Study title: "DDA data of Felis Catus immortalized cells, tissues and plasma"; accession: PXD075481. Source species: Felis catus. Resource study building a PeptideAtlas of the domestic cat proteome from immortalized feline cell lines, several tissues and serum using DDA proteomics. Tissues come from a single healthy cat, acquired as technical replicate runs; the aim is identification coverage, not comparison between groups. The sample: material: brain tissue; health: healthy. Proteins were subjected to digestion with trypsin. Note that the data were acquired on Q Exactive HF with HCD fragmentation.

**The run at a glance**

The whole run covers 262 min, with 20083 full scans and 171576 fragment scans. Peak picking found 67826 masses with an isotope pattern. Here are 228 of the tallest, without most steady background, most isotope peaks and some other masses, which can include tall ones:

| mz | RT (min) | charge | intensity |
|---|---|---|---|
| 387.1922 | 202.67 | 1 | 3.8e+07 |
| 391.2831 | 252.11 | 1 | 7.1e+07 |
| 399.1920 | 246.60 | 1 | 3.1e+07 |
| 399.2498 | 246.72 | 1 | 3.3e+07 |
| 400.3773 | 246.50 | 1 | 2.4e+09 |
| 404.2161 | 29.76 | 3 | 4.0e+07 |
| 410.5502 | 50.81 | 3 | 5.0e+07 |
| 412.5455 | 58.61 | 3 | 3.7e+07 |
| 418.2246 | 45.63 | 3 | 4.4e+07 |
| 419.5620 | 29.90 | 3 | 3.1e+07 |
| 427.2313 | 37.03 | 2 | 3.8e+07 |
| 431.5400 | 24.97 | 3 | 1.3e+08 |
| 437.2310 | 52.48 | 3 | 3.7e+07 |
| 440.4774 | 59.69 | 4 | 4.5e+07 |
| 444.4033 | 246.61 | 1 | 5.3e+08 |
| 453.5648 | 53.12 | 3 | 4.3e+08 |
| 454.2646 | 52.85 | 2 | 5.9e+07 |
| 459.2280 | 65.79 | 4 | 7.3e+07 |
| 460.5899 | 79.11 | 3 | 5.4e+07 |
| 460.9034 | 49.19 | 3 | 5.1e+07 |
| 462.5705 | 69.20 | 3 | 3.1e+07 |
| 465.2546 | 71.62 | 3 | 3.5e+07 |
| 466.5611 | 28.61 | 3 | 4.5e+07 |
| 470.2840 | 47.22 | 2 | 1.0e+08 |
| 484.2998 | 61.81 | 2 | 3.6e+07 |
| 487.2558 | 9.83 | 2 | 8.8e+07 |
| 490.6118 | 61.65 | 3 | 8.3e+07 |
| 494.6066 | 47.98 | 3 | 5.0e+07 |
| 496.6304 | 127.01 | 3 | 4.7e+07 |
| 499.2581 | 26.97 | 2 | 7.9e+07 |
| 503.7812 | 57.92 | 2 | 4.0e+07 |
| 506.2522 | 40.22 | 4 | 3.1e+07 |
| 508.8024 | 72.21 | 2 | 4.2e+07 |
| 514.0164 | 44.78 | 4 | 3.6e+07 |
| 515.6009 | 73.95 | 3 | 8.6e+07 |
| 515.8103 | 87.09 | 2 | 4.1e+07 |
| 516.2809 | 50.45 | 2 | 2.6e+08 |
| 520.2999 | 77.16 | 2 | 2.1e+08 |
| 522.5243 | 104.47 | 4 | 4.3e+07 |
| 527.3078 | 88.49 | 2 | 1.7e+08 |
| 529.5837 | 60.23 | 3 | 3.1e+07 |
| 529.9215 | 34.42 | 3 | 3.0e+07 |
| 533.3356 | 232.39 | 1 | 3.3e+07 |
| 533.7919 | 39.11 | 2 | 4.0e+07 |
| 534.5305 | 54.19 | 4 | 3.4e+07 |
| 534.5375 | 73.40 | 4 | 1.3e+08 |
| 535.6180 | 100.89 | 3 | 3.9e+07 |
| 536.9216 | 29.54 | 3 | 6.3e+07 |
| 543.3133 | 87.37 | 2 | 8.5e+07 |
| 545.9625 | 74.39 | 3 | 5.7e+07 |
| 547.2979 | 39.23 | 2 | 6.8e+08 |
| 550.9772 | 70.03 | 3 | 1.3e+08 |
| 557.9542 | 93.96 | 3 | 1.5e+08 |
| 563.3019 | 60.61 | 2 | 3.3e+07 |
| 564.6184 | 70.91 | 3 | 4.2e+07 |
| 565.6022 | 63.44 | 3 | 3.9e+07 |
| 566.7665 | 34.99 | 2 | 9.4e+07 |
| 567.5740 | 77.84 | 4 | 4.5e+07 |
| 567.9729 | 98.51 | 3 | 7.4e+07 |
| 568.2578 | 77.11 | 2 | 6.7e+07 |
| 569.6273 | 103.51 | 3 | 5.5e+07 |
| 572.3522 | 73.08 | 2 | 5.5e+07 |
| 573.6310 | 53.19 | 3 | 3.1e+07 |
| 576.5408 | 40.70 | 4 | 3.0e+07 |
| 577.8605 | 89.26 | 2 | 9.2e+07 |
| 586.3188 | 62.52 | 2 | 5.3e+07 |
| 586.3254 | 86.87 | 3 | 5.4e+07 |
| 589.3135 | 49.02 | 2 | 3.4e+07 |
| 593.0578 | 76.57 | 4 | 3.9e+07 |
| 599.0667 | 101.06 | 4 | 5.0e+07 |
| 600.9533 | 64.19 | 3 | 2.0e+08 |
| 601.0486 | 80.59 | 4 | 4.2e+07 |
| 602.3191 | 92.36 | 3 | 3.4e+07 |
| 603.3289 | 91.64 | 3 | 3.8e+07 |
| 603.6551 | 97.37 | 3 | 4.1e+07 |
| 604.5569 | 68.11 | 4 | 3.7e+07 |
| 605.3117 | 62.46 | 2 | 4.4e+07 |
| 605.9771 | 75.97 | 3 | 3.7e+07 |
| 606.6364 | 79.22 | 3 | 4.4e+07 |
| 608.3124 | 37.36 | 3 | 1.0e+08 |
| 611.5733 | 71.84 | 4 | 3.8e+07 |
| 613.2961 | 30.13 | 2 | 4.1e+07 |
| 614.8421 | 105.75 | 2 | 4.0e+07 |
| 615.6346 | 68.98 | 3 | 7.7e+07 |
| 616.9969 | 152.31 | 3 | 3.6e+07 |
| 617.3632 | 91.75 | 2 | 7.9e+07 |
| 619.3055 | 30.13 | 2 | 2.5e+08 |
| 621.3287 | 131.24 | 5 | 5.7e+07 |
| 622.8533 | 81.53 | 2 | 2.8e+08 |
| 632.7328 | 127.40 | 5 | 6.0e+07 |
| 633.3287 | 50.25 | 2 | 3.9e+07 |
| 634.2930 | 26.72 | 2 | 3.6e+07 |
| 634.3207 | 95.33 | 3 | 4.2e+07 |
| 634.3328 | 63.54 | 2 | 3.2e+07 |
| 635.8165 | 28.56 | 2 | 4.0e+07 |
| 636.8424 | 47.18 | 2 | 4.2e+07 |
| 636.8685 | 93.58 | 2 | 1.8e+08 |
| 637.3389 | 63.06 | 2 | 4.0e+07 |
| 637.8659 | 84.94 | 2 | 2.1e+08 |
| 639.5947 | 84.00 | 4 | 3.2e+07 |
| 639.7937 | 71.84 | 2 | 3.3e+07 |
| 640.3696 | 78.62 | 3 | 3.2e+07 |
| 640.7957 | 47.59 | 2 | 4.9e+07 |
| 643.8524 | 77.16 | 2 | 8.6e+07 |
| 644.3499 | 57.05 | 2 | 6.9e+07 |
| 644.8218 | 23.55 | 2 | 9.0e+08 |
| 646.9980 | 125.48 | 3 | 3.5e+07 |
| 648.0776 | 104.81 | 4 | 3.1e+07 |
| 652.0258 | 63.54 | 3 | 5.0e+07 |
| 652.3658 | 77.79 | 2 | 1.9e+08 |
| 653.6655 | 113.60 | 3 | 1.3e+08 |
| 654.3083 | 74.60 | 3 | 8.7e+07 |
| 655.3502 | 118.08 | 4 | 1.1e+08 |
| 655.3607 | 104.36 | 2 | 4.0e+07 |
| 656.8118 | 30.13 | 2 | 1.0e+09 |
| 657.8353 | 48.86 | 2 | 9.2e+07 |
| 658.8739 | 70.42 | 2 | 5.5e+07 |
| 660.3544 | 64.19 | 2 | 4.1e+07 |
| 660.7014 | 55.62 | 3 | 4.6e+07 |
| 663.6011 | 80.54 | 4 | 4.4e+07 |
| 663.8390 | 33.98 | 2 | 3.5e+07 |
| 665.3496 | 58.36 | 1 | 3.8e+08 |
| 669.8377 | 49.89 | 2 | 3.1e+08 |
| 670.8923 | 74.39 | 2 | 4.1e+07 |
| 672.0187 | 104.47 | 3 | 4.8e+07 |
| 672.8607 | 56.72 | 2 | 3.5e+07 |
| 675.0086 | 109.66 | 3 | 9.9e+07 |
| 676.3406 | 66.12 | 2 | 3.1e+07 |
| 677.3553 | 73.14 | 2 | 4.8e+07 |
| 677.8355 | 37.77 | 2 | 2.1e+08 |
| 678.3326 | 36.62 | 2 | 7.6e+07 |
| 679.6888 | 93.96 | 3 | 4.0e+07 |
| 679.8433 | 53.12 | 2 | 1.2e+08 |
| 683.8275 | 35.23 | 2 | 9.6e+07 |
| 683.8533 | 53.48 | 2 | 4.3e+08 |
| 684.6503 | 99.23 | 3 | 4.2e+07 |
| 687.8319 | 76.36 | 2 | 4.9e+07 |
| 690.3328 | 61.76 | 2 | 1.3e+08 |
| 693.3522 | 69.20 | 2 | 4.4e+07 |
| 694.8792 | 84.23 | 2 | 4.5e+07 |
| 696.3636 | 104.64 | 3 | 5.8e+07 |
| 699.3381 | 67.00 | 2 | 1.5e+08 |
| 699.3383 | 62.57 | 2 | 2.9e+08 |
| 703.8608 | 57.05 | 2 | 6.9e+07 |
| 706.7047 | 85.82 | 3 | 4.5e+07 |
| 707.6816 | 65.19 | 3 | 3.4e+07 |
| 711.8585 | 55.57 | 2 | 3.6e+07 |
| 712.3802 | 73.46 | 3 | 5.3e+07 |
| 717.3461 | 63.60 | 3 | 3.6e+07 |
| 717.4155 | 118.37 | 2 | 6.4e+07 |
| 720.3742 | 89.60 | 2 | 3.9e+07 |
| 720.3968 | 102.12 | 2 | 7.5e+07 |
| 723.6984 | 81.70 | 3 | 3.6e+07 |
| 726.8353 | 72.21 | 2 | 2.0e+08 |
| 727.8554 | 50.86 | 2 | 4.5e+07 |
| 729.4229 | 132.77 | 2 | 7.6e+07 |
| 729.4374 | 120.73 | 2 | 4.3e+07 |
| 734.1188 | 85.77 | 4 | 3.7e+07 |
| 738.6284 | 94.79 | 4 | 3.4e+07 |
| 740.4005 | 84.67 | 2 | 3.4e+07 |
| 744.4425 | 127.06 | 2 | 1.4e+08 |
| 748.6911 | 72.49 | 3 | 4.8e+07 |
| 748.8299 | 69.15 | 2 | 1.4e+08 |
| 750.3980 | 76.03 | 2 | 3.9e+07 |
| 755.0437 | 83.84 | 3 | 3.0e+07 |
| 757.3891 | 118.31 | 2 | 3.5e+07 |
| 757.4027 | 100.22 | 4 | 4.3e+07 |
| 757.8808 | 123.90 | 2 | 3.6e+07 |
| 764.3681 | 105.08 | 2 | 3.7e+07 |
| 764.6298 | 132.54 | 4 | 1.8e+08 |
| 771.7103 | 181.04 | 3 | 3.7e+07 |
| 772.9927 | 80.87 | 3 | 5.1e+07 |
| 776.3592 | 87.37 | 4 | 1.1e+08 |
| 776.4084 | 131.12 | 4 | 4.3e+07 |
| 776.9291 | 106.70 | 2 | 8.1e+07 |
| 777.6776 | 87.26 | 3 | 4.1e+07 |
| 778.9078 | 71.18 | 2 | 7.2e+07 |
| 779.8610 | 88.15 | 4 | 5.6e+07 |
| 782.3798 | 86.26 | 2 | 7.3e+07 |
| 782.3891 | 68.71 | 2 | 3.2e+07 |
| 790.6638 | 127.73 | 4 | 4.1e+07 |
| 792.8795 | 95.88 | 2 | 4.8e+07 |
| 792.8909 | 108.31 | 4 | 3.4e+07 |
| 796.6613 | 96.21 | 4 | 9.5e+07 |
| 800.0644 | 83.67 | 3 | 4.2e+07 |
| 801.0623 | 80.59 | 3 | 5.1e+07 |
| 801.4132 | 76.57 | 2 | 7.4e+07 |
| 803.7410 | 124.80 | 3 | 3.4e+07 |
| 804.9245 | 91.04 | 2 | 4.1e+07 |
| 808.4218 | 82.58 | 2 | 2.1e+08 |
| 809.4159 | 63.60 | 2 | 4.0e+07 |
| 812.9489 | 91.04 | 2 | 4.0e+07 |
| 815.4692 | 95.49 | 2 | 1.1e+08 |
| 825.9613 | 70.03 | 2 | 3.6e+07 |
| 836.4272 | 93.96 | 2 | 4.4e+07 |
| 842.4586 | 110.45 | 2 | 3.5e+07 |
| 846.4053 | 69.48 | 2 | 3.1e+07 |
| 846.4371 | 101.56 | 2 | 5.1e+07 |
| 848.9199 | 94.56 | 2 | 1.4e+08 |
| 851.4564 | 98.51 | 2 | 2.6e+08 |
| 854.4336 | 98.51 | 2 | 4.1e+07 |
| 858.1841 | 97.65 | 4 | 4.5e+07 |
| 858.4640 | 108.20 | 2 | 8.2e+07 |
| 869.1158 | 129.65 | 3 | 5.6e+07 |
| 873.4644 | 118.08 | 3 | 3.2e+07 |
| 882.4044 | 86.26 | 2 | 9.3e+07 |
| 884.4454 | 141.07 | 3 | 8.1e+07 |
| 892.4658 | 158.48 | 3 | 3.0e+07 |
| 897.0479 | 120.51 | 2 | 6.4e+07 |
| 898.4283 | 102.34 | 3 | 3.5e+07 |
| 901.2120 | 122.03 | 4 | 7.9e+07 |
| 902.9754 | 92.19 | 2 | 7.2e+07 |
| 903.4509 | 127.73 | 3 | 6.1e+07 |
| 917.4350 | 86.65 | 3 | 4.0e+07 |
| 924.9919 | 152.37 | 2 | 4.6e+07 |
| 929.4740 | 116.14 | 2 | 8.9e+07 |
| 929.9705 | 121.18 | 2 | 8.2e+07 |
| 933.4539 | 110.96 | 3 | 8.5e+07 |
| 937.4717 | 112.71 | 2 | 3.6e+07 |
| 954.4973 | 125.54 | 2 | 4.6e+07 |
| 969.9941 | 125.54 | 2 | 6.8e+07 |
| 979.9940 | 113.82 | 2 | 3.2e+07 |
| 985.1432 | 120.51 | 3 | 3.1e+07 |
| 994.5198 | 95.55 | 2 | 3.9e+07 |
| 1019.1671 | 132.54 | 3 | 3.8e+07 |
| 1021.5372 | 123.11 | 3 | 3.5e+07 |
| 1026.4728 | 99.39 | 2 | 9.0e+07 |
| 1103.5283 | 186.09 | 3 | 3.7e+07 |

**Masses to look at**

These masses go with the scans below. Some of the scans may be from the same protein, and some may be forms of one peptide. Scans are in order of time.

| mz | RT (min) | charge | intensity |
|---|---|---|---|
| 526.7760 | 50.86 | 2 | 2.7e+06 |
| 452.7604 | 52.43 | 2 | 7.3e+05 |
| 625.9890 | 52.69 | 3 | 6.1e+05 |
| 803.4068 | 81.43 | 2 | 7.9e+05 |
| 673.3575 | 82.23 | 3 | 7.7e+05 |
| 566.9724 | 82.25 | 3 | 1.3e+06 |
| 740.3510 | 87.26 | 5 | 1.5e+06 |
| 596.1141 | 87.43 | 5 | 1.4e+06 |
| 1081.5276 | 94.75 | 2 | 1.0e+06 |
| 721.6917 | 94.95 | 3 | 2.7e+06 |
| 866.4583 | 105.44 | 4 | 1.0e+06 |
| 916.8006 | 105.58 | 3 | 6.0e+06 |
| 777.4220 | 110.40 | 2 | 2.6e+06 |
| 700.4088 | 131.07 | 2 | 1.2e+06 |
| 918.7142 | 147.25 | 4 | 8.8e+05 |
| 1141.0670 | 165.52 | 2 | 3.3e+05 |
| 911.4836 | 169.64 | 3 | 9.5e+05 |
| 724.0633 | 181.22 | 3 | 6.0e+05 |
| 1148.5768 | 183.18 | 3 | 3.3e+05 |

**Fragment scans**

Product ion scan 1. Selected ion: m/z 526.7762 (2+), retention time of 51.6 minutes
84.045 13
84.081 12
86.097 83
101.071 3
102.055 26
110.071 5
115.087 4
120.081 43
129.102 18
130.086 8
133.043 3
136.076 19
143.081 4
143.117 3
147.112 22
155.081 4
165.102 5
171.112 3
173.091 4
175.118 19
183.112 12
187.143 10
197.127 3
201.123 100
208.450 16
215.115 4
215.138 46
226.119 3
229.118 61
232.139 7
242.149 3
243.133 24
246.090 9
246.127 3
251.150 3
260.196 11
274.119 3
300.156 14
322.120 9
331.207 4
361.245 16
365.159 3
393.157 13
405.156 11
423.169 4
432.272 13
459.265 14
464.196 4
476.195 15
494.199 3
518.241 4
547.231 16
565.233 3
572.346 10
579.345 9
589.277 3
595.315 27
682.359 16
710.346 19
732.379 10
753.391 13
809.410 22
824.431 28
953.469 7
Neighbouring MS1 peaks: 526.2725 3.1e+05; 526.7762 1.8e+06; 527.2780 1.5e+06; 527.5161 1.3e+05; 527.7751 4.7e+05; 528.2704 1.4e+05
Fragment ions: 84.05 [immonium E-H2O]; 84.08 [immonium K-NH3]; 86.10 [immonium L/I]; 102.06 [immonium E]; 115.09 [internal AA-CO]; 120.08 [immonium F]; 129.10 [y1-H2O]; 130.09 [y1-NH3]; 143.08 [internal AA]; 147.11 [y1]; 155.08 [internal AT-H2O]; 173.09 [internal AT]; 187.14 [internal TI-CO]; 197.13 [internal TI-H2O]; 201.12 [a2]; 215.14 [internal TI]; 229.12 [b2]; 246.09 [internal AAC]; 260.20 [y2]; 300.16 [b3]; 322.12 [internal ACF]; 361.25 [y3]; 393.16 [internal AACF]; 423.17 [internal CFAT]; 579.35 [y5]; 682.36 [y6]; 753.39 [y7]; 824.43 [y8]; 953.47 [y9]
Suggested sequence: VEAACFATIK
Probability: 99%
Alternatives: none
From: Isocitrate dehydrogenase [NAD] subunit, mitochondrial (IDH3A, A0ABI7Z4Z4)

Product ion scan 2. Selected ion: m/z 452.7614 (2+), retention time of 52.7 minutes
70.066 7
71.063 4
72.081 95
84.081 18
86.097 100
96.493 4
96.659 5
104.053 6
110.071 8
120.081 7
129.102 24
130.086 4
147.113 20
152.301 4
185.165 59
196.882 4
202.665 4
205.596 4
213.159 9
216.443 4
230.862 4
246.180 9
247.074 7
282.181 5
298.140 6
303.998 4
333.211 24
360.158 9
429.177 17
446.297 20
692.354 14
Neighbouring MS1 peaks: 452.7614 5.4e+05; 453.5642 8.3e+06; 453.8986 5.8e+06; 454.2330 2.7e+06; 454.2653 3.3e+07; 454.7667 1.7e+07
Fragment ions: 72.08 [immonium V]; 84.08 [immonium K-NH3]; 86.10 [immonium L/I]; 104.05 [immonium M]; 129.10 [y1-H2O]; 130.09 [y1-NH3]; 147.11 [y1]; 185.17 [a2]; 213.16 [b2]; 246.18 [y2]; 247.07 [internal MD]; 333.21 [y3]; 360.16 [internal LMD]; 446.30 [y4]; 692.35 [y6]
Suggested sequence: VLMDISVK
Probability: 99%
Alternatives: none
From: Phosphoacetylglucosamine mutase (PGM3, A0ABI7XBB7)

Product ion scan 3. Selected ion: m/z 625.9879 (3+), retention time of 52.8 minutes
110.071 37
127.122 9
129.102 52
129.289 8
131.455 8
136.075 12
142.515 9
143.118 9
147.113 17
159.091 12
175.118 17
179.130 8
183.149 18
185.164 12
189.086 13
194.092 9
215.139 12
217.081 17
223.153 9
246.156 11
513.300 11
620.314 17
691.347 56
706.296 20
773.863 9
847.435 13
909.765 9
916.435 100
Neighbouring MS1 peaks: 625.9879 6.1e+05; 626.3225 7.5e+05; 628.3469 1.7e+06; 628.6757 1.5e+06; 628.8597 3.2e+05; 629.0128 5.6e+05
Fragment ions: 110.07 [immonium H]; 175.12 [y1]; 189.09 [internal SE-CO]; 217.08 [internal SE]; 246.16 [y2]; 620.31 [b7]; 691.35 [b8]; 706.30 [y6]; 847.44 [b10]; 916.44 [y8]
Suggested sequence: HVSPAGAAVGIPLSEDEAR
Probability: 90%
Alternatives: none
From: Bifunctional purine biosynthesis protein ATIC (ATIC, A0ABI7ZRX7)

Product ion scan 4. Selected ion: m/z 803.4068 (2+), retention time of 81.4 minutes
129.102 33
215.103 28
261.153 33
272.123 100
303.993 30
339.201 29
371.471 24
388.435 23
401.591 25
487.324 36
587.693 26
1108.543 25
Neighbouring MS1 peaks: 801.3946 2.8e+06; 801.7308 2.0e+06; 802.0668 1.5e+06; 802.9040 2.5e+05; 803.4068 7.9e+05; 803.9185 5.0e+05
Fragment ions: 129.10 [y1-H2O]; 215.10 [b2]; 261.15 [y2]; 272.12 [b3]; 487.32 [y4]; 1108.54 [y9]
Suggested sequence: VDGLLTC(+57.02)C(+57.02)SILINK
Probability: 90%
Alternatives: none
From: Dimethylargininase (DDAH1, A0ABI7YPM5)

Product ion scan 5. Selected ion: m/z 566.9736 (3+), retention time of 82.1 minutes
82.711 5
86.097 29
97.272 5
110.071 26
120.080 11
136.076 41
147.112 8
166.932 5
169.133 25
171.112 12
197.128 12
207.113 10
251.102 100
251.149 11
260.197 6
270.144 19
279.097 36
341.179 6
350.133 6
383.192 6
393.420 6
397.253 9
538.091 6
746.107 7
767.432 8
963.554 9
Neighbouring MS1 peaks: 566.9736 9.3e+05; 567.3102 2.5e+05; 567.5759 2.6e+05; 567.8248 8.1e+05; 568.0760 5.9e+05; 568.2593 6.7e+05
Fragment ions: 86.10 [immonium L/I]; 110.07 [immonium H]; 136.08 [immonium Y]; 147.11 [y1]; 169.13 [internal VP-CO]; 171.11 [internal AV]; 197.13 [internal VP]; 251.10 [a2]; 251.15 [internal LH]; 260.20 [y2]; 279.10 [b2]; 350.13 [b3]; 383.19 [internal PVAD]; 397.25 [y3]; 767.43 [y7]; 963.55 [y9]
Suggested sequence: DYAVSTVPVADALHLK
Probability: 90%
Alternatives: none
From: Dimethylargininase (DDAH1, A0ABI7YPM5)

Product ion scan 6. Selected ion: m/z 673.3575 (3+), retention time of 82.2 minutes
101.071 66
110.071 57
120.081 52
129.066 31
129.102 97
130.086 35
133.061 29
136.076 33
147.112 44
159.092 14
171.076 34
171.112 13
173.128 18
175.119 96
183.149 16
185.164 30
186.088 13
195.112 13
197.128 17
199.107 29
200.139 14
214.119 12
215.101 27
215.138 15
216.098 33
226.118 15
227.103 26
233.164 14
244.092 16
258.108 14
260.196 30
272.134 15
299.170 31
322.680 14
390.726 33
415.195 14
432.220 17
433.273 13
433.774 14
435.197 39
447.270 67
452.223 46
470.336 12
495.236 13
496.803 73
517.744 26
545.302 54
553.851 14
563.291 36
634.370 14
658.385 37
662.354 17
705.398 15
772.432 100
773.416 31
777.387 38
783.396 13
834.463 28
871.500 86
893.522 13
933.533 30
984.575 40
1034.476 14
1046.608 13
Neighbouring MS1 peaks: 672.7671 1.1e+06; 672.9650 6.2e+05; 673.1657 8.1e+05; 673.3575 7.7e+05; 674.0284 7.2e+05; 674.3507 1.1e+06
Fragment ions: 101.07 [immonium Q]; 136.08 [immonium Y]; 175.12 [y1]; 272.13 [b2]; 322.68 [b5-H2O++]; 415.20 [y3-NH3]; 432.22 [y3]; 435.20 [b3]; 517.74 [b8++]; 545.30 [y4]; 563.29 [b4]; 658.39 [y5]; 662.35 [b5]; 772.43 [y6]; 777.39 [b6]; 871.50 [y7]; 984.58 [y8]; 1034.48 [b8]
Suggested sequence: RDYKVDQEIVNIIQER
Probability: 99%
Alternatives: none
From: NADH dehydrogenase [ubiquinone] 1 beta subcomplex subunit 10 (NDUFB10, A0ABI7WCT0)

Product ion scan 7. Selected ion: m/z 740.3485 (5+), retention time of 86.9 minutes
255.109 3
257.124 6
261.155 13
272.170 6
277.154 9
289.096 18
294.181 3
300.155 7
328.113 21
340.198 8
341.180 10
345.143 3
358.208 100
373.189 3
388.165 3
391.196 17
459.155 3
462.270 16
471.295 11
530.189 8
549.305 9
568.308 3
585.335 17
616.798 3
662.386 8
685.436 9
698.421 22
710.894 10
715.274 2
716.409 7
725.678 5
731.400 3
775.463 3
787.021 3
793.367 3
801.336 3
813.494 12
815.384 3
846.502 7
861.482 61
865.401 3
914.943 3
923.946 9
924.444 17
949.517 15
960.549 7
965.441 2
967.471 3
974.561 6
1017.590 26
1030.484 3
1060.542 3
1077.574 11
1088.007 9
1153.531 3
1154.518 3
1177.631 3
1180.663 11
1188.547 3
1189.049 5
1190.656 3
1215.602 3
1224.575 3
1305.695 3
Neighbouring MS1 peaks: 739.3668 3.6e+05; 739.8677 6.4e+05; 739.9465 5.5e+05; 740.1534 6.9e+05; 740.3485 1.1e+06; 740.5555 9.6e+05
Fragment ions: 257.12 [internal AAN]; 261.16 [y2]; 277.15 [internal IY]; 328.11 [internal PDD]; 340.20 [y3-H2O]; 341.18 [y3-NH3]; 358.21 [y3]; 373.19 [b3]; 388.17 [internal NC(+57.02)I]; 391.20 [internal YLN]; 459.16 [internal PDDM]; 471.30 [y4]; 530.19 [internal PDDMA]; 568.31 [y5-NH3]; 585.34 [y5]; 698.42 [y6]; 725.68 [b18+++]; 815.38 [b13-H2O++]; 861.48 [y7]; 924.44 [b15++]; 974.56 [y8]; 1030.48 [b17++]; 1088.01 [b18++]; 1153.53 [b19++]; 1189.05 [b20++]; 1224.58 [b21++]
Suggested sequence: IMQQ(+0.98)MSDHRYDKLTVPDDMAANC(+57.02)IYLNIPNK at M+2
Probability: 65%
Alternatives: IMQQMSDHRYDKLTVPDDMAAN(+0.98)C(+57.02)IYLNIPNK at M+2 (confidence 10%); IMQ(+0.98)QMSDHRYDKLTVPDDMAANC(+57.02)IYLNIPNK at M+2 (confidence 5%); IMQQMSDHRYDKLTVPDDMAANC(+57.02)IYLNIPNK at M+3 (confidence 5%)
Deamidation and a 13C precursor both add about 1 Da.
From: Dimethylargininase (DDAH1, A0ABI7YPM5)

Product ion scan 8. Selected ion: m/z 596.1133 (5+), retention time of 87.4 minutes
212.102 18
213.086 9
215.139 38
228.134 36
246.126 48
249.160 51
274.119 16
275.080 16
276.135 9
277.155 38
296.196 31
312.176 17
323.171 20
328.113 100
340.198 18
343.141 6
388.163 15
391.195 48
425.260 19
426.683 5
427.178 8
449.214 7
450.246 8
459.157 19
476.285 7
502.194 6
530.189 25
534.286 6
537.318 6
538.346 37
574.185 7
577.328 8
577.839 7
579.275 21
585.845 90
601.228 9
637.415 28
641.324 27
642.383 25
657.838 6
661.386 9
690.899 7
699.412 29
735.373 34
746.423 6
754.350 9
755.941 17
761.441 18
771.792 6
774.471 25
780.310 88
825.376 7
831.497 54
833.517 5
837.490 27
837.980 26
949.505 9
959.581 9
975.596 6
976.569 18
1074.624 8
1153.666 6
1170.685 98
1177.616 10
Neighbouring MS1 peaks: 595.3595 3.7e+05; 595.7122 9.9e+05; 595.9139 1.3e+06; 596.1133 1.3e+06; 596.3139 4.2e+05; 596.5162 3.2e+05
Fragment ions: 212.10 [internal PN]; 213.09 [internal PD]; 215.14 [b2]; 228.13 [internal LN]; 249.16 [internal IY-CO]; 275.08 [internal NC(+57.02)]; 277.16 [internal IY]; 296.20 [b3-H2O]; 312.18 [y2]; 328.11 [internal PDD]; 340.20 [internal PNK]; 388.16 [internal NC(+57.02)I]; 391.20 [internal YLN]; 425.26 [y3]; 427.18 [internal VPDD]; 459.16 [internal PDDM]; 530.19 [internal PDDMA]; 537.32 [y9++]; 538.35 [y4]; 577.33 [y10-NH3++]; 585.85 [y10++]; 601.23 [internal PDDMAA]; 637.42 [y5]; 641.32 [b6]; 642.38 [y11++]; 690.90 [y12-NH3++]; 699.41 [y12++]; 754.35 [b7-H2O]; 755.94 [y13++]; 774.47 [y6]; 825.38 [b8-H2O]; 831.50 [y7]; 837.49 [y14++]; 959.58 [y8]; 1153.67 [y10-NH3]; 1170.69 [y10]
Suggested sequence: LTVPDDMAANC(+57.02)IYLNIPNKGHVLLHR at M+2
Probability: 80%
Alternatives: LTVPDDMAAN(+0.98)C(+57.02)IYLNIPNKGHVLLHR at M+1 (confidence 20%)
Deamidation and a 13C precursor both add about 1 Da.
From: Dimethylargininase (DDAH1, A0ABI7YPM5)

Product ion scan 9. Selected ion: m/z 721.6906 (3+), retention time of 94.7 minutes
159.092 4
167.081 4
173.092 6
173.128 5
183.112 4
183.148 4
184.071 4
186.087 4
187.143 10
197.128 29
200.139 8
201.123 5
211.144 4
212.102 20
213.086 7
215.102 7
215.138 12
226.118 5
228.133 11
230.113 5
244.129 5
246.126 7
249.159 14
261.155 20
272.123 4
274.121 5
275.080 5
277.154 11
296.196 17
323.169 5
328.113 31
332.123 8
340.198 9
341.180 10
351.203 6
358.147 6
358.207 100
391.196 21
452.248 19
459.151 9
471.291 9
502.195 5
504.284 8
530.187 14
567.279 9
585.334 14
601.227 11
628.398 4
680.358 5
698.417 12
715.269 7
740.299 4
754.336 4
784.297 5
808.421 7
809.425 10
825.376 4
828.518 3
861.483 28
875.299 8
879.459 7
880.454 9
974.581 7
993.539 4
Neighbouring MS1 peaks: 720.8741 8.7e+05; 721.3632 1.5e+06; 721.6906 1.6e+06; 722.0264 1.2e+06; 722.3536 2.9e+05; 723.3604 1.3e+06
Fragment ions: 173.13 [internal TV-CO]; 183.11 [internal TV-H2O]; 183.15 [internal IP-CO]; 186.09 [internal AN]; 187.14 [a2]; 197.13 [b2-H2O]; 200.14 [internal LN-CO]; 201.12 [internal TV]; 211.14 [internal IP]; 212.10 [internal PN]; 213.09 [internal PD]; 215.14 [b2]; 228.13 [internal LN]; 244.13 [y2-NH3]; 246.13 [internal C(+57.02)I-CO]; 249.16 [internal IY-CO]; 261.16 [y2]; 274.12 [internal C(+57.02)I]; 275.08 [internal NC(+57.02)]; 277.15 [internal IY]; 296.20 [b3-H2O]; 328.11 [internal PDD]; 340.20 [y3-H2O]; 341.18 [y3-NH3]; 358.21 [y3]; 391.20 [internal YLN]; 459.15 [internal PDDM]; 471.29 [y4]; 504.28 [internal IYLN]; 530.19 [internal PDDMA]; 585.33 [y5]; 601.23 [internal PDDMAA]; 698.42 [y6]; 754.34 [b7-H2O]; 825.38 [b8-H2O]; 861.48 [y7]
Suggested sequence: LTVPDDMAANC(+57.02)IYLNIPNK at M+1
Probability: 75%
Alternatives: LTVPDDMAAN(+0.98)C(+57.02)IYLNIPNK (confidence 10%)
Deamidation and a 13C precursor both add about 1 Da.
From: Dimethylargininase (DDAH1, A0ABI7YPM5)

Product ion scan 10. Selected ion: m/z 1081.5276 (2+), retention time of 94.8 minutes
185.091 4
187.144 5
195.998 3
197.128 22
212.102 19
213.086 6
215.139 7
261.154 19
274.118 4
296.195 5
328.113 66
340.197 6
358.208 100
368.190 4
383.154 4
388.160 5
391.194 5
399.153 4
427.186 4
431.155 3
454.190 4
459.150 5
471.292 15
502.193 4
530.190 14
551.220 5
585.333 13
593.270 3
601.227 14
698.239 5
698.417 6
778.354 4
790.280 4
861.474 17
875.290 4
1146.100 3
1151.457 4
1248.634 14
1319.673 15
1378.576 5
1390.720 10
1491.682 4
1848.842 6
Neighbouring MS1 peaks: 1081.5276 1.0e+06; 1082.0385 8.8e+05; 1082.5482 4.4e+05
Fragment ions: 185.09 [internal PD-CO]; 187.14 [a2]; 197.13 [b2-H2O]; 212.10 [internal PN]; 213.09 [internal PD]; 215.14 [b2]; 261.15 [y2]; 296.20 [b3-H2O]; 328.11 [internal PDD]; 340.20 [y3-H2O]; 358.21 [y3]; 391.19 [internal YLN]; 459.15 [internal PDDM]; 471.29 [y4]; 530.19 [internal PDDMA]; 585.33 [y5]; 601.23 [internal PDDMAA]; 698.42 [y6]; 861.47 [y7]; 1248.63 [y10]; 1319.67 [y11]; 1390.72 [y12]; 1848.84 [y16]
Suggested sequence: LTVPDDMAANC(+57.02)IYLNIPNK
Probability: 99%
Alternatives: none
From: Dimethylargininase (DDAH1, A0ABI7YPM5)

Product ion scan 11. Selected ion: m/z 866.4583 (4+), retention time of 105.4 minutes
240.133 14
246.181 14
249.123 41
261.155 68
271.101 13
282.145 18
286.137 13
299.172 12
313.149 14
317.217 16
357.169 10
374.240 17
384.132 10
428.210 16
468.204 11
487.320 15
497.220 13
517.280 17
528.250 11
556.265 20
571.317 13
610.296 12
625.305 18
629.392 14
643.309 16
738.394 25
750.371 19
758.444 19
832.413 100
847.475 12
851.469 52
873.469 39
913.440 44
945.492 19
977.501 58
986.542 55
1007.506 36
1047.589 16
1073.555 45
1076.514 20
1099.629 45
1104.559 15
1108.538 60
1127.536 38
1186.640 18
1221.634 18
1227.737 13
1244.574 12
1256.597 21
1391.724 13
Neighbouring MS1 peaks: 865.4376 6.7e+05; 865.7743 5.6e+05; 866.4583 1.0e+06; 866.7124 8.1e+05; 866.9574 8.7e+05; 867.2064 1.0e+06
Relative to scan 4, this peptide measures about 1857.01 Da heavier. Shared peaks include scan 4's y2, y4 and y9.
Fragment ions: 261.16 [y2]; 286.14 [internal DGL]; 374.24 [y3]; 384.13 [internal DHM]; 487.32 [y4]; 625.31 [b5]; 738.39 [b6]; 847.48 [y7]; 851.47 [b7]; 1007.51 [y8]; 1047.59 [b9]; 1108.54 [y9]; 1221.63 [y10]; 1391.72 [y12]
Suggested sequence: LKDHMLIPVSHSELEKVDGLLTC(+57.02)C(+57.02)SILINK
Probability: 90%
Alternatives: none
From: Dimethylargininase (DDAH1, A0ABI7YPM5)

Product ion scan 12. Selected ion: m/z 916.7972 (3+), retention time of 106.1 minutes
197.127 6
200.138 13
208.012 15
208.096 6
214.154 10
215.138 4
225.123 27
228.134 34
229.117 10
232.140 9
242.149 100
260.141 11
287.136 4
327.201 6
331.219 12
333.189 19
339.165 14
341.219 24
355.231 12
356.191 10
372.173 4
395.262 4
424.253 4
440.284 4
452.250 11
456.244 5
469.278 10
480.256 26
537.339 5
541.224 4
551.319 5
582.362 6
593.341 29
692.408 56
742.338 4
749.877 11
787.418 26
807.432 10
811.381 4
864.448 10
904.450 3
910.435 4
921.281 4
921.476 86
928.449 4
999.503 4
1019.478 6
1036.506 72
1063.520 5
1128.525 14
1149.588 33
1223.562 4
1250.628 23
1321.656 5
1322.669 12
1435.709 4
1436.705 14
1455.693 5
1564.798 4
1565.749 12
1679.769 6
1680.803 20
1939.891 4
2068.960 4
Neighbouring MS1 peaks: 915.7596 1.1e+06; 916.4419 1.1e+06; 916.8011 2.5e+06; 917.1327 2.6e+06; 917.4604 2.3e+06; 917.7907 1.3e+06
Fragment ions: 197.13 [internal TL-H2O]; 200.14 [internal LN-CO]; 214.15 [a2]; 215.14 [internal TL]; 225.12 [b2-NH3]; 228.13 [internal LN]; 229.12 [internal VE]; 232.14 [y2]; 242.15 [b2]; 260.14 [internal MK]; 287.14 [internal NAT]; 327.20 [internal NLV]; 333.19 [y3]; 341.22 [internal LNL]; 355.23 [b3]; 356.19 [internal QLN]; 440.28 [internal LNLV]; 452.25 [b4-NH3]; 456.24 [internal NLVE]; 469.28 [b4]; 480.26 [y4]; 582.36 [b5]; 593.34 [y5]; 692.41 [y6]; 749.88 [b13++]; 807.43 [y7]; 864.45 [y8]; 904.45 [y17++]; 921.48 [y9]; 1019.48 [y10-NH3]; 1036.51 [y10]; 1149.59 [y11]; 1250.63 [y12]; 1321.66 [y13]; 1435.71 [y14]; 1679.77 [y16]
Suggested sequence: LQLNLVEMKDENATLDGGDVLFTGR
Probability: 99%
Alternatives: none
From: Dimethylargininase (DDAH1, A0ABI7YPM5)

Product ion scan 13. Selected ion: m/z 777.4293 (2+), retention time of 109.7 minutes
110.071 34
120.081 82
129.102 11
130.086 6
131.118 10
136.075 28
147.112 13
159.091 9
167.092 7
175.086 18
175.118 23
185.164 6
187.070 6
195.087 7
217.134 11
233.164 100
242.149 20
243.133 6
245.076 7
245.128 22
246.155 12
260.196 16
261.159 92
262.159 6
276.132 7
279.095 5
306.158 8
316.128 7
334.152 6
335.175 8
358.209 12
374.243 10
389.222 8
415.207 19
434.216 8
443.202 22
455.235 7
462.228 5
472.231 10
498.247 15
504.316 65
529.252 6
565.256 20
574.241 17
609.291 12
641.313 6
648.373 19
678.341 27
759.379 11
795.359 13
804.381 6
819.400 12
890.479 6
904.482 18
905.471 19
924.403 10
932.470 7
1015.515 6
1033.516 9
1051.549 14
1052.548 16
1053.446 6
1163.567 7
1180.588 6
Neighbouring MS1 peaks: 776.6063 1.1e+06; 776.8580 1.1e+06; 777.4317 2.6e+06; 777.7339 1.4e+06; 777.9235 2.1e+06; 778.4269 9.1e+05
Fragment ions: 110.07 [immonium H]; 120.08 [immonium F]; 129.10 [y1-H2O]; 130.09 [y1-NH3]; 147.11 [y1]; 233.16 [a2]; 261.16 [b2]; 374.24 [b3]; 1163.57 [b11-NH3]; 1180.59 [b11]
Suggested sequence: FLIAHNPTNATLNK
Probability: 40%
Alternatives: MIPLYDKGDFILK at M+1 (confidence 15%); FLIAHNPTNATNLK (confidence 10%)
From: Uncharacterized protein (A0ABI7ZG88), if the peptide is right
Likely co-fragmented peptide: AFVHWYVGEGMEEGEFSEAR, charge 3, m/z 777.34; its peaks: 175.12 [y1]; 246.16 [y2]; 462.23 [y4]; 795.36 [y7]; 804.38 [b6]; 924.40 [y8]; 1053.45 [y9]

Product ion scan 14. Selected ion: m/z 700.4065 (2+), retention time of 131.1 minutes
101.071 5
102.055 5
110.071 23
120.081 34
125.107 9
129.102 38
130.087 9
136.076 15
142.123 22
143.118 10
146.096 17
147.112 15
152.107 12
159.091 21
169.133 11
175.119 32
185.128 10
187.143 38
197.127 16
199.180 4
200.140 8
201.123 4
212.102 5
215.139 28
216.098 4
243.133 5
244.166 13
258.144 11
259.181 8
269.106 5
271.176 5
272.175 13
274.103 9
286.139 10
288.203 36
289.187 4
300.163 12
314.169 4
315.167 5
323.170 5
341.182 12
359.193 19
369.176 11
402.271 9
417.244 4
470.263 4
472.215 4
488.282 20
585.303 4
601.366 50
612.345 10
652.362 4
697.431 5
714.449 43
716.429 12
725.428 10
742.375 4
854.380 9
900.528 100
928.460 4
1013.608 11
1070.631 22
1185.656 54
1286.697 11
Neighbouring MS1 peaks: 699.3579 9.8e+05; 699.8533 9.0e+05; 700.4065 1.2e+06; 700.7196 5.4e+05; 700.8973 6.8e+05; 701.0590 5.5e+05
Fragment ions: 102.06 [immonium E]; 159.09 [immonium W]; 175.12 [y1]; 185.13 [internal LA]; 187.14 [a2]; 197.13 [b2-H2O]; 215.14 [b2]; 243.13 [internal EL]; 271.18 [y2-NH3]; 274.10 [internal TN(+0.98)G]; 286.14 [internal N(+0.98)GI]; 288.20 [y2]; 314.17 [internal LAE]; 369.18 [b4-H2O]; 417.24 [y3]; 472.22 [internal N(+0.98)GIW]; 488.28 [y4]; 601.37 [y5]; 714.45 [y6]; 900.53 [y7]; 1013.61 [y8]; 1070.63 [y9]; 1185.66 [y10]; 1286.70 [y11]
Suggested sequence: LTN(+0.98)GIWILAELR
Probability: 99%
Alternatives: none
From: AP complex subunit beta (AP2B1, A0ABI7YT77)

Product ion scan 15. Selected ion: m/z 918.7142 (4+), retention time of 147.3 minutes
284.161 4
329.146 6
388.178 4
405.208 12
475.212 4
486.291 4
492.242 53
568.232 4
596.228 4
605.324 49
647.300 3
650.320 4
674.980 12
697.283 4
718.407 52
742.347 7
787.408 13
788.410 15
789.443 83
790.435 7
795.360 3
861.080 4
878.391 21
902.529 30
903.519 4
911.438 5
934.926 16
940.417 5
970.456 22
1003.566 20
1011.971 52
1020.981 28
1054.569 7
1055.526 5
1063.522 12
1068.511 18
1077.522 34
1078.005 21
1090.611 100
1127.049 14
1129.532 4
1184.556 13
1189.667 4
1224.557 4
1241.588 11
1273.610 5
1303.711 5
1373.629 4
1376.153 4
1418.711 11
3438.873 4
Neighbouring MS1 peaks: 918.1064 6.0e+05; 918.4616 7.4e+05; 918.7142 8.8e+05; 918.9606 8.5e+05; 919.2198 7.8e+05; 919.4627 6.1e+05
Fragment ions: 329.15 [internal VDN]; 388.18 [y3-NH3]; 405.21 [y3]; 475.21 [y4-NH3]; 492.24 [y4]; 568.23 [a5]; 596.23 [b5]; 605.32 [y5]; 647.30 [b18+++]; 697.28 [b6]; 718.41 [y6]; 789.44 [y7]; 861.08 [b24+++]; 878.39 [b16++]; 902.53 [y8]; 934.93 [b17++]; 970.46 [b18++]; 1003.57 [y9]; 1011.97 [b19-H2O++]; 1020.98 [b19++]; 1068.51 [b20-H2O++]; 1077.52 [b20++]; 1090.61 [y10]; 1127.05 [b21++]; 1184.56 [b22++]; 1189.67 [y11]; 1241.59 [b23++]; 1303.71 [y12]; 1373.63 [b12]; 1376.15 [b26-H2O++]
Suggested sequence: VEDDHTNKYGTLHGGMIATLVDNVSTLALISTER at M+1
Probability: 99%
Alternatives: none
From: Thioesterase domain-containing protein (ACOT13, A0ABI7ZDU6)

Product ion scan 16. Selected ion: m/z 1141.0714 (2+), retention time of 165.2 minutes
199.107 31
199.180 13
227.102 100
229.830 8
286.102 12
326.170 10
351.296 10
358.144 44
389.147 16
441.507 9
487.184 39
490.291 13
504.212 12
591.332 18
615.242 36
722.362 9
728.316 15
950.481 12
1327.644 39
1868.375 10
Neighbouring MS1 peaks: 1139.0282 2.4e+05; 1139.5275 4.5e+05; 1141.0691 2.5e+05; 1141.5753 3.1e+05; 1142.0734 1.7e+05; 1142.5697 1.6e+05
Fragment ions: 199.18 [a2]; 358.14 [internal PEM]; 389.15 [internal MEQ]; 487.18 [internal PEME]; 490.29 [y4]; 591.33 [y5]; 615.24 [internal PEMEQ]; 722.36 [y6]; 950.48 [y8]; 1327.64 [y11]
Suggested sequence: LIPEMEQIFTEVEMTTLEK
Probability: 90%
Alternatives: none
From: Hypoxia up-regulated protein 1 (HYOU1, A0ABI7ZPE1)

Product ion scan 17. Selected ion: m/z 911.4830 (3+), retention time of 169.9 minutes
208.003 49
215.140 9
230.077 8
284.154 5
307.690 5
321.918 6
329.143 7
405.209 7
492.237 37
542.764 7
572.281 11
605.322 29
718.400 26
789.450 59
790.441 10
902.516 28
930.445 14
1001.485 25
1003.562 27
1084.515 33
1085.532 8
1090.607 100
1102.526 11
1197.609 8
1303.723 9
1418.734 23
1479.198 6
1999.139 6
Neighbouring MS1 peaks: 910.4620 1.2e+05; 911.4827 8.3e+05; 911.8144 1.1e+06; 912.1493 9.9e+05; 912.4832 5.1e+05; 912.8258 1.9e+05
Fragment ions: 215.14 [internal TL]; 230.08 [internal DN]; 329.14 [internal VDN]; 405.21 [y3]; 492.24 [y4]; 542.76 [b11-H2O++]; 572.28 [b5]; 605.32 [y5]; 718.40 [y6]; 789.45 [y7]; 902.52 [y8]; 930.45 [b9]; 1001.49 [b10]; 1003.56 [y9]; 1084.52 [b11-H2O]; 1090.61 [y10]; 1102.53 [b11]; 1197.61 [b12-H2O]; 1303.72 [y12]; 1418.73 [y13]
Suggested sequence: YGTLHGGMIATLVDNVSTLALISTER
Probability: 99%
Alternatives: none
From: Thioesterase domain-containing protein (ACOT13, A0ABI7ZDU6)

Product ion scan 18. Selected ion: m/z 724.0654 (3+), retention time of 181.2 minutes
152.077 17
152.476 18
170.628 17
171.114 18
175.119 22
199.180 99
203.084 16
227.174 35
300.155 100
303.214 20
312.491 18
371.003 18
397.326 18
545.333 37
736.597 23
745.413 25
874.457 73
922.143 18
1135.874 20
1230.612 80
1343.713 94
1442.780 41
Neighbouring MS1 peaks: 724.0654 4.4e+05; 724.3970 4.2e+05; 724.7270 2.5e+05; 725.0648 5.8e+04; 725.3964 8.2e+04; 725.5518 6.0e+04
Fragment ions: 175.12 [y1]; 199.18 [a2]; 203.08 [internal AM]; 227.17 [b2]; 300.16 [internal LGE]; 303.21 [y2]; 545.33 [y4]; 745.41 [y6]; 874.46 [y7]; 1230.61 [y10]; 1343.71 [y11]; 1442.78 [y12]
Suggested sequence: ILGELAMVLDQIEAELEKR
Probability: 99%
Alternatives: none
From: Ganglioside induced differentiation associated protein 1 like 1 (A0ABI7ZUX3)

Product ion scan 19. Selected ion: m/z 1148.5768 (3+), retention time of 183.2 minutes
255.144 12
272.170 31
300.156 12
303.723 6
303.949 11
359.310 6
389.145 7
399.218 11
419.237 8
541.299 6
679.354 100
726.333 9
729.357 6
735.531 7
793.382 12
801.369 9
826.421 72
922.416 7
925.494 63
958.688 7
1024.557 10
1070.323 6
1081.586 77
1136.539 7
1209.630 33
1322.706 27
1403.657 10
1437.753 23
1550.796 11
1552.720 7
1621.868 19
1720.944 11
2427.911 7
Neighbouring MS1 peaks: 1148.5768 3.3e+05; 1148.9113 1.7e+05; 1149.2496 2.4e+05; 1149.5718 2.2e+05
Fragment ions: 255.14 [y2-NH3]; 272.17 [y2]; 300.16 [internal IEG]; 389.15 [internal C(+57.02)EV]; 419.24 [y3]; 541.30 [y9++]; 679.35 [y5]; 726.33 [b12++]; 793.38 [b6]; 826.42 [y6]; 922.42 [b7]; 925.49 [y7]; 1024.56 [y8]; 1081.59 [y9]; 1209.63 [y10]; 1322.71 [y11]; 1437.75 [y12]; 1621.87 [y14]; 1720.94 [y15]
Suggested sequence: YKC(+57.02)EVIEGLEDDTAVVALDLQGVVFPYFPR at M+1
Probability: 99%
Alternatives: none
From: Hyaluronan and proteoglycan link protein 1 (HAPLN4, A0ABI7XVE4)

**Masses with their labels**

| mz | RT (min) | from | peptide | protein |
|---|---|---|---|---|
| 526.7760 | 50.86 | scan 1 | VEAACFATIK | IDH3A |
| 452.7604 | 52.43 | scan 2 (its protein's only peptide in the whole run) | VLMDISVK | PGM3 (rests on one peptide) |
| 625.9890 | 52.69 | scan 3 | HVSPAGAAVGIPLSEDEAR | ATIC |
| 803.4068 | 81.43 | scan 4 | VDGLLTC(+57.02)C(+57.02)SILINK | DDAH1 |
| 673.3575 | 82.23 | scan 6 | RDYKVDQEIVNIIQER | NDUFB10 |
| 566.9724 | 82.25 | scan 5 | DYAVSTVPVADALHLK | DDAH1 |
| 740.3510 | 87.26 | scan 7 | IMQQ(+0.98)MSDHRYDKLTVPDDMAANC(+57.02)IYLNIPNK at M+2 (uncertain) | DDAH1 |
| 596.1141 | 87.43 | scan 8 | LTVPDDMAANC(+57.02)IYLNIPNKGHVLLHR at M+2 (uncertain) | DDAH1 |
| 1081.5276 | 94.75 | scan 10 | LTVPDDMAANC(+57.02)IYLNIPNK | DDAH1 |
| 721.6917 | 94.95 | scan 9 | LTVPDDMAANC(+57.02)IYLNIPNK at M+1 (uncertain) | DDAH1 |
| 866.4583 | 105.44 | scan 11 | LKDHMLIPVSHSELEKVDGLLTC(+57.02)C(+57.02)SILINK | DDAH1 |
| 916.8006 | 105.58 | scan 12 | LQLNLVEMKDENATLDGGDVLFTGR | DDAH1 |
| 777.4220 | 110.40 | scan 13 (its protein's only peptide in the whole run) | FLIAHNPTNATLNK (only a guess) | Uncharacterized protein (A0ABI7ZG88), if the peptide is right (rests on one peptide) |
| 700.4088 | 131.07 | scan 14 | LTN(+0.98)GIWILAELR | AP2B1 |
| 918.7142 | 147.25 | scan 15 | VEDDHTNKYGTLHGGMIATLVDNVSTLALISTER at M+1 | ACOT13 |
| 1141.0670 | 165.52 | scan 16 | LIPEMEQIFTEVEMTTLEK | HYOU1 |
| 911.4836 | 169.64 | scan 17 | YGTLHGGMIATLVDNVSTLALISTER | ACOT13 |
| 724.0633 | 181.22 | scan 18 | ILGELAMVLDQIEAELEKR | Ganglioside induced differentiation associated protein 1 like 1 (A0ABI7ZUX3) |
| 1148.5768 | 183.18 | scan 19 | YKC(+57.02)EVIEGLEDDTAVVALDLQGVVFPYFPR at M+1 | HAPLN4 |

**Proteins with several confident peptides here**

- Scans 4, 5, 7, 8, 9, 10, 11 and 12: 7 peptides of Dimethylargininase (DDAH1, A0ABI7YPM5). These scans cover residues 112-136, 160-175, 200-237 and 252-281 of its 374 residues.
- Scans 15 and 17: 2 peptides of Thioesterase domain-containing protein (ACOT13, A0ABI7ZDU6). These scans cover residues 44-77 of its 145 residues.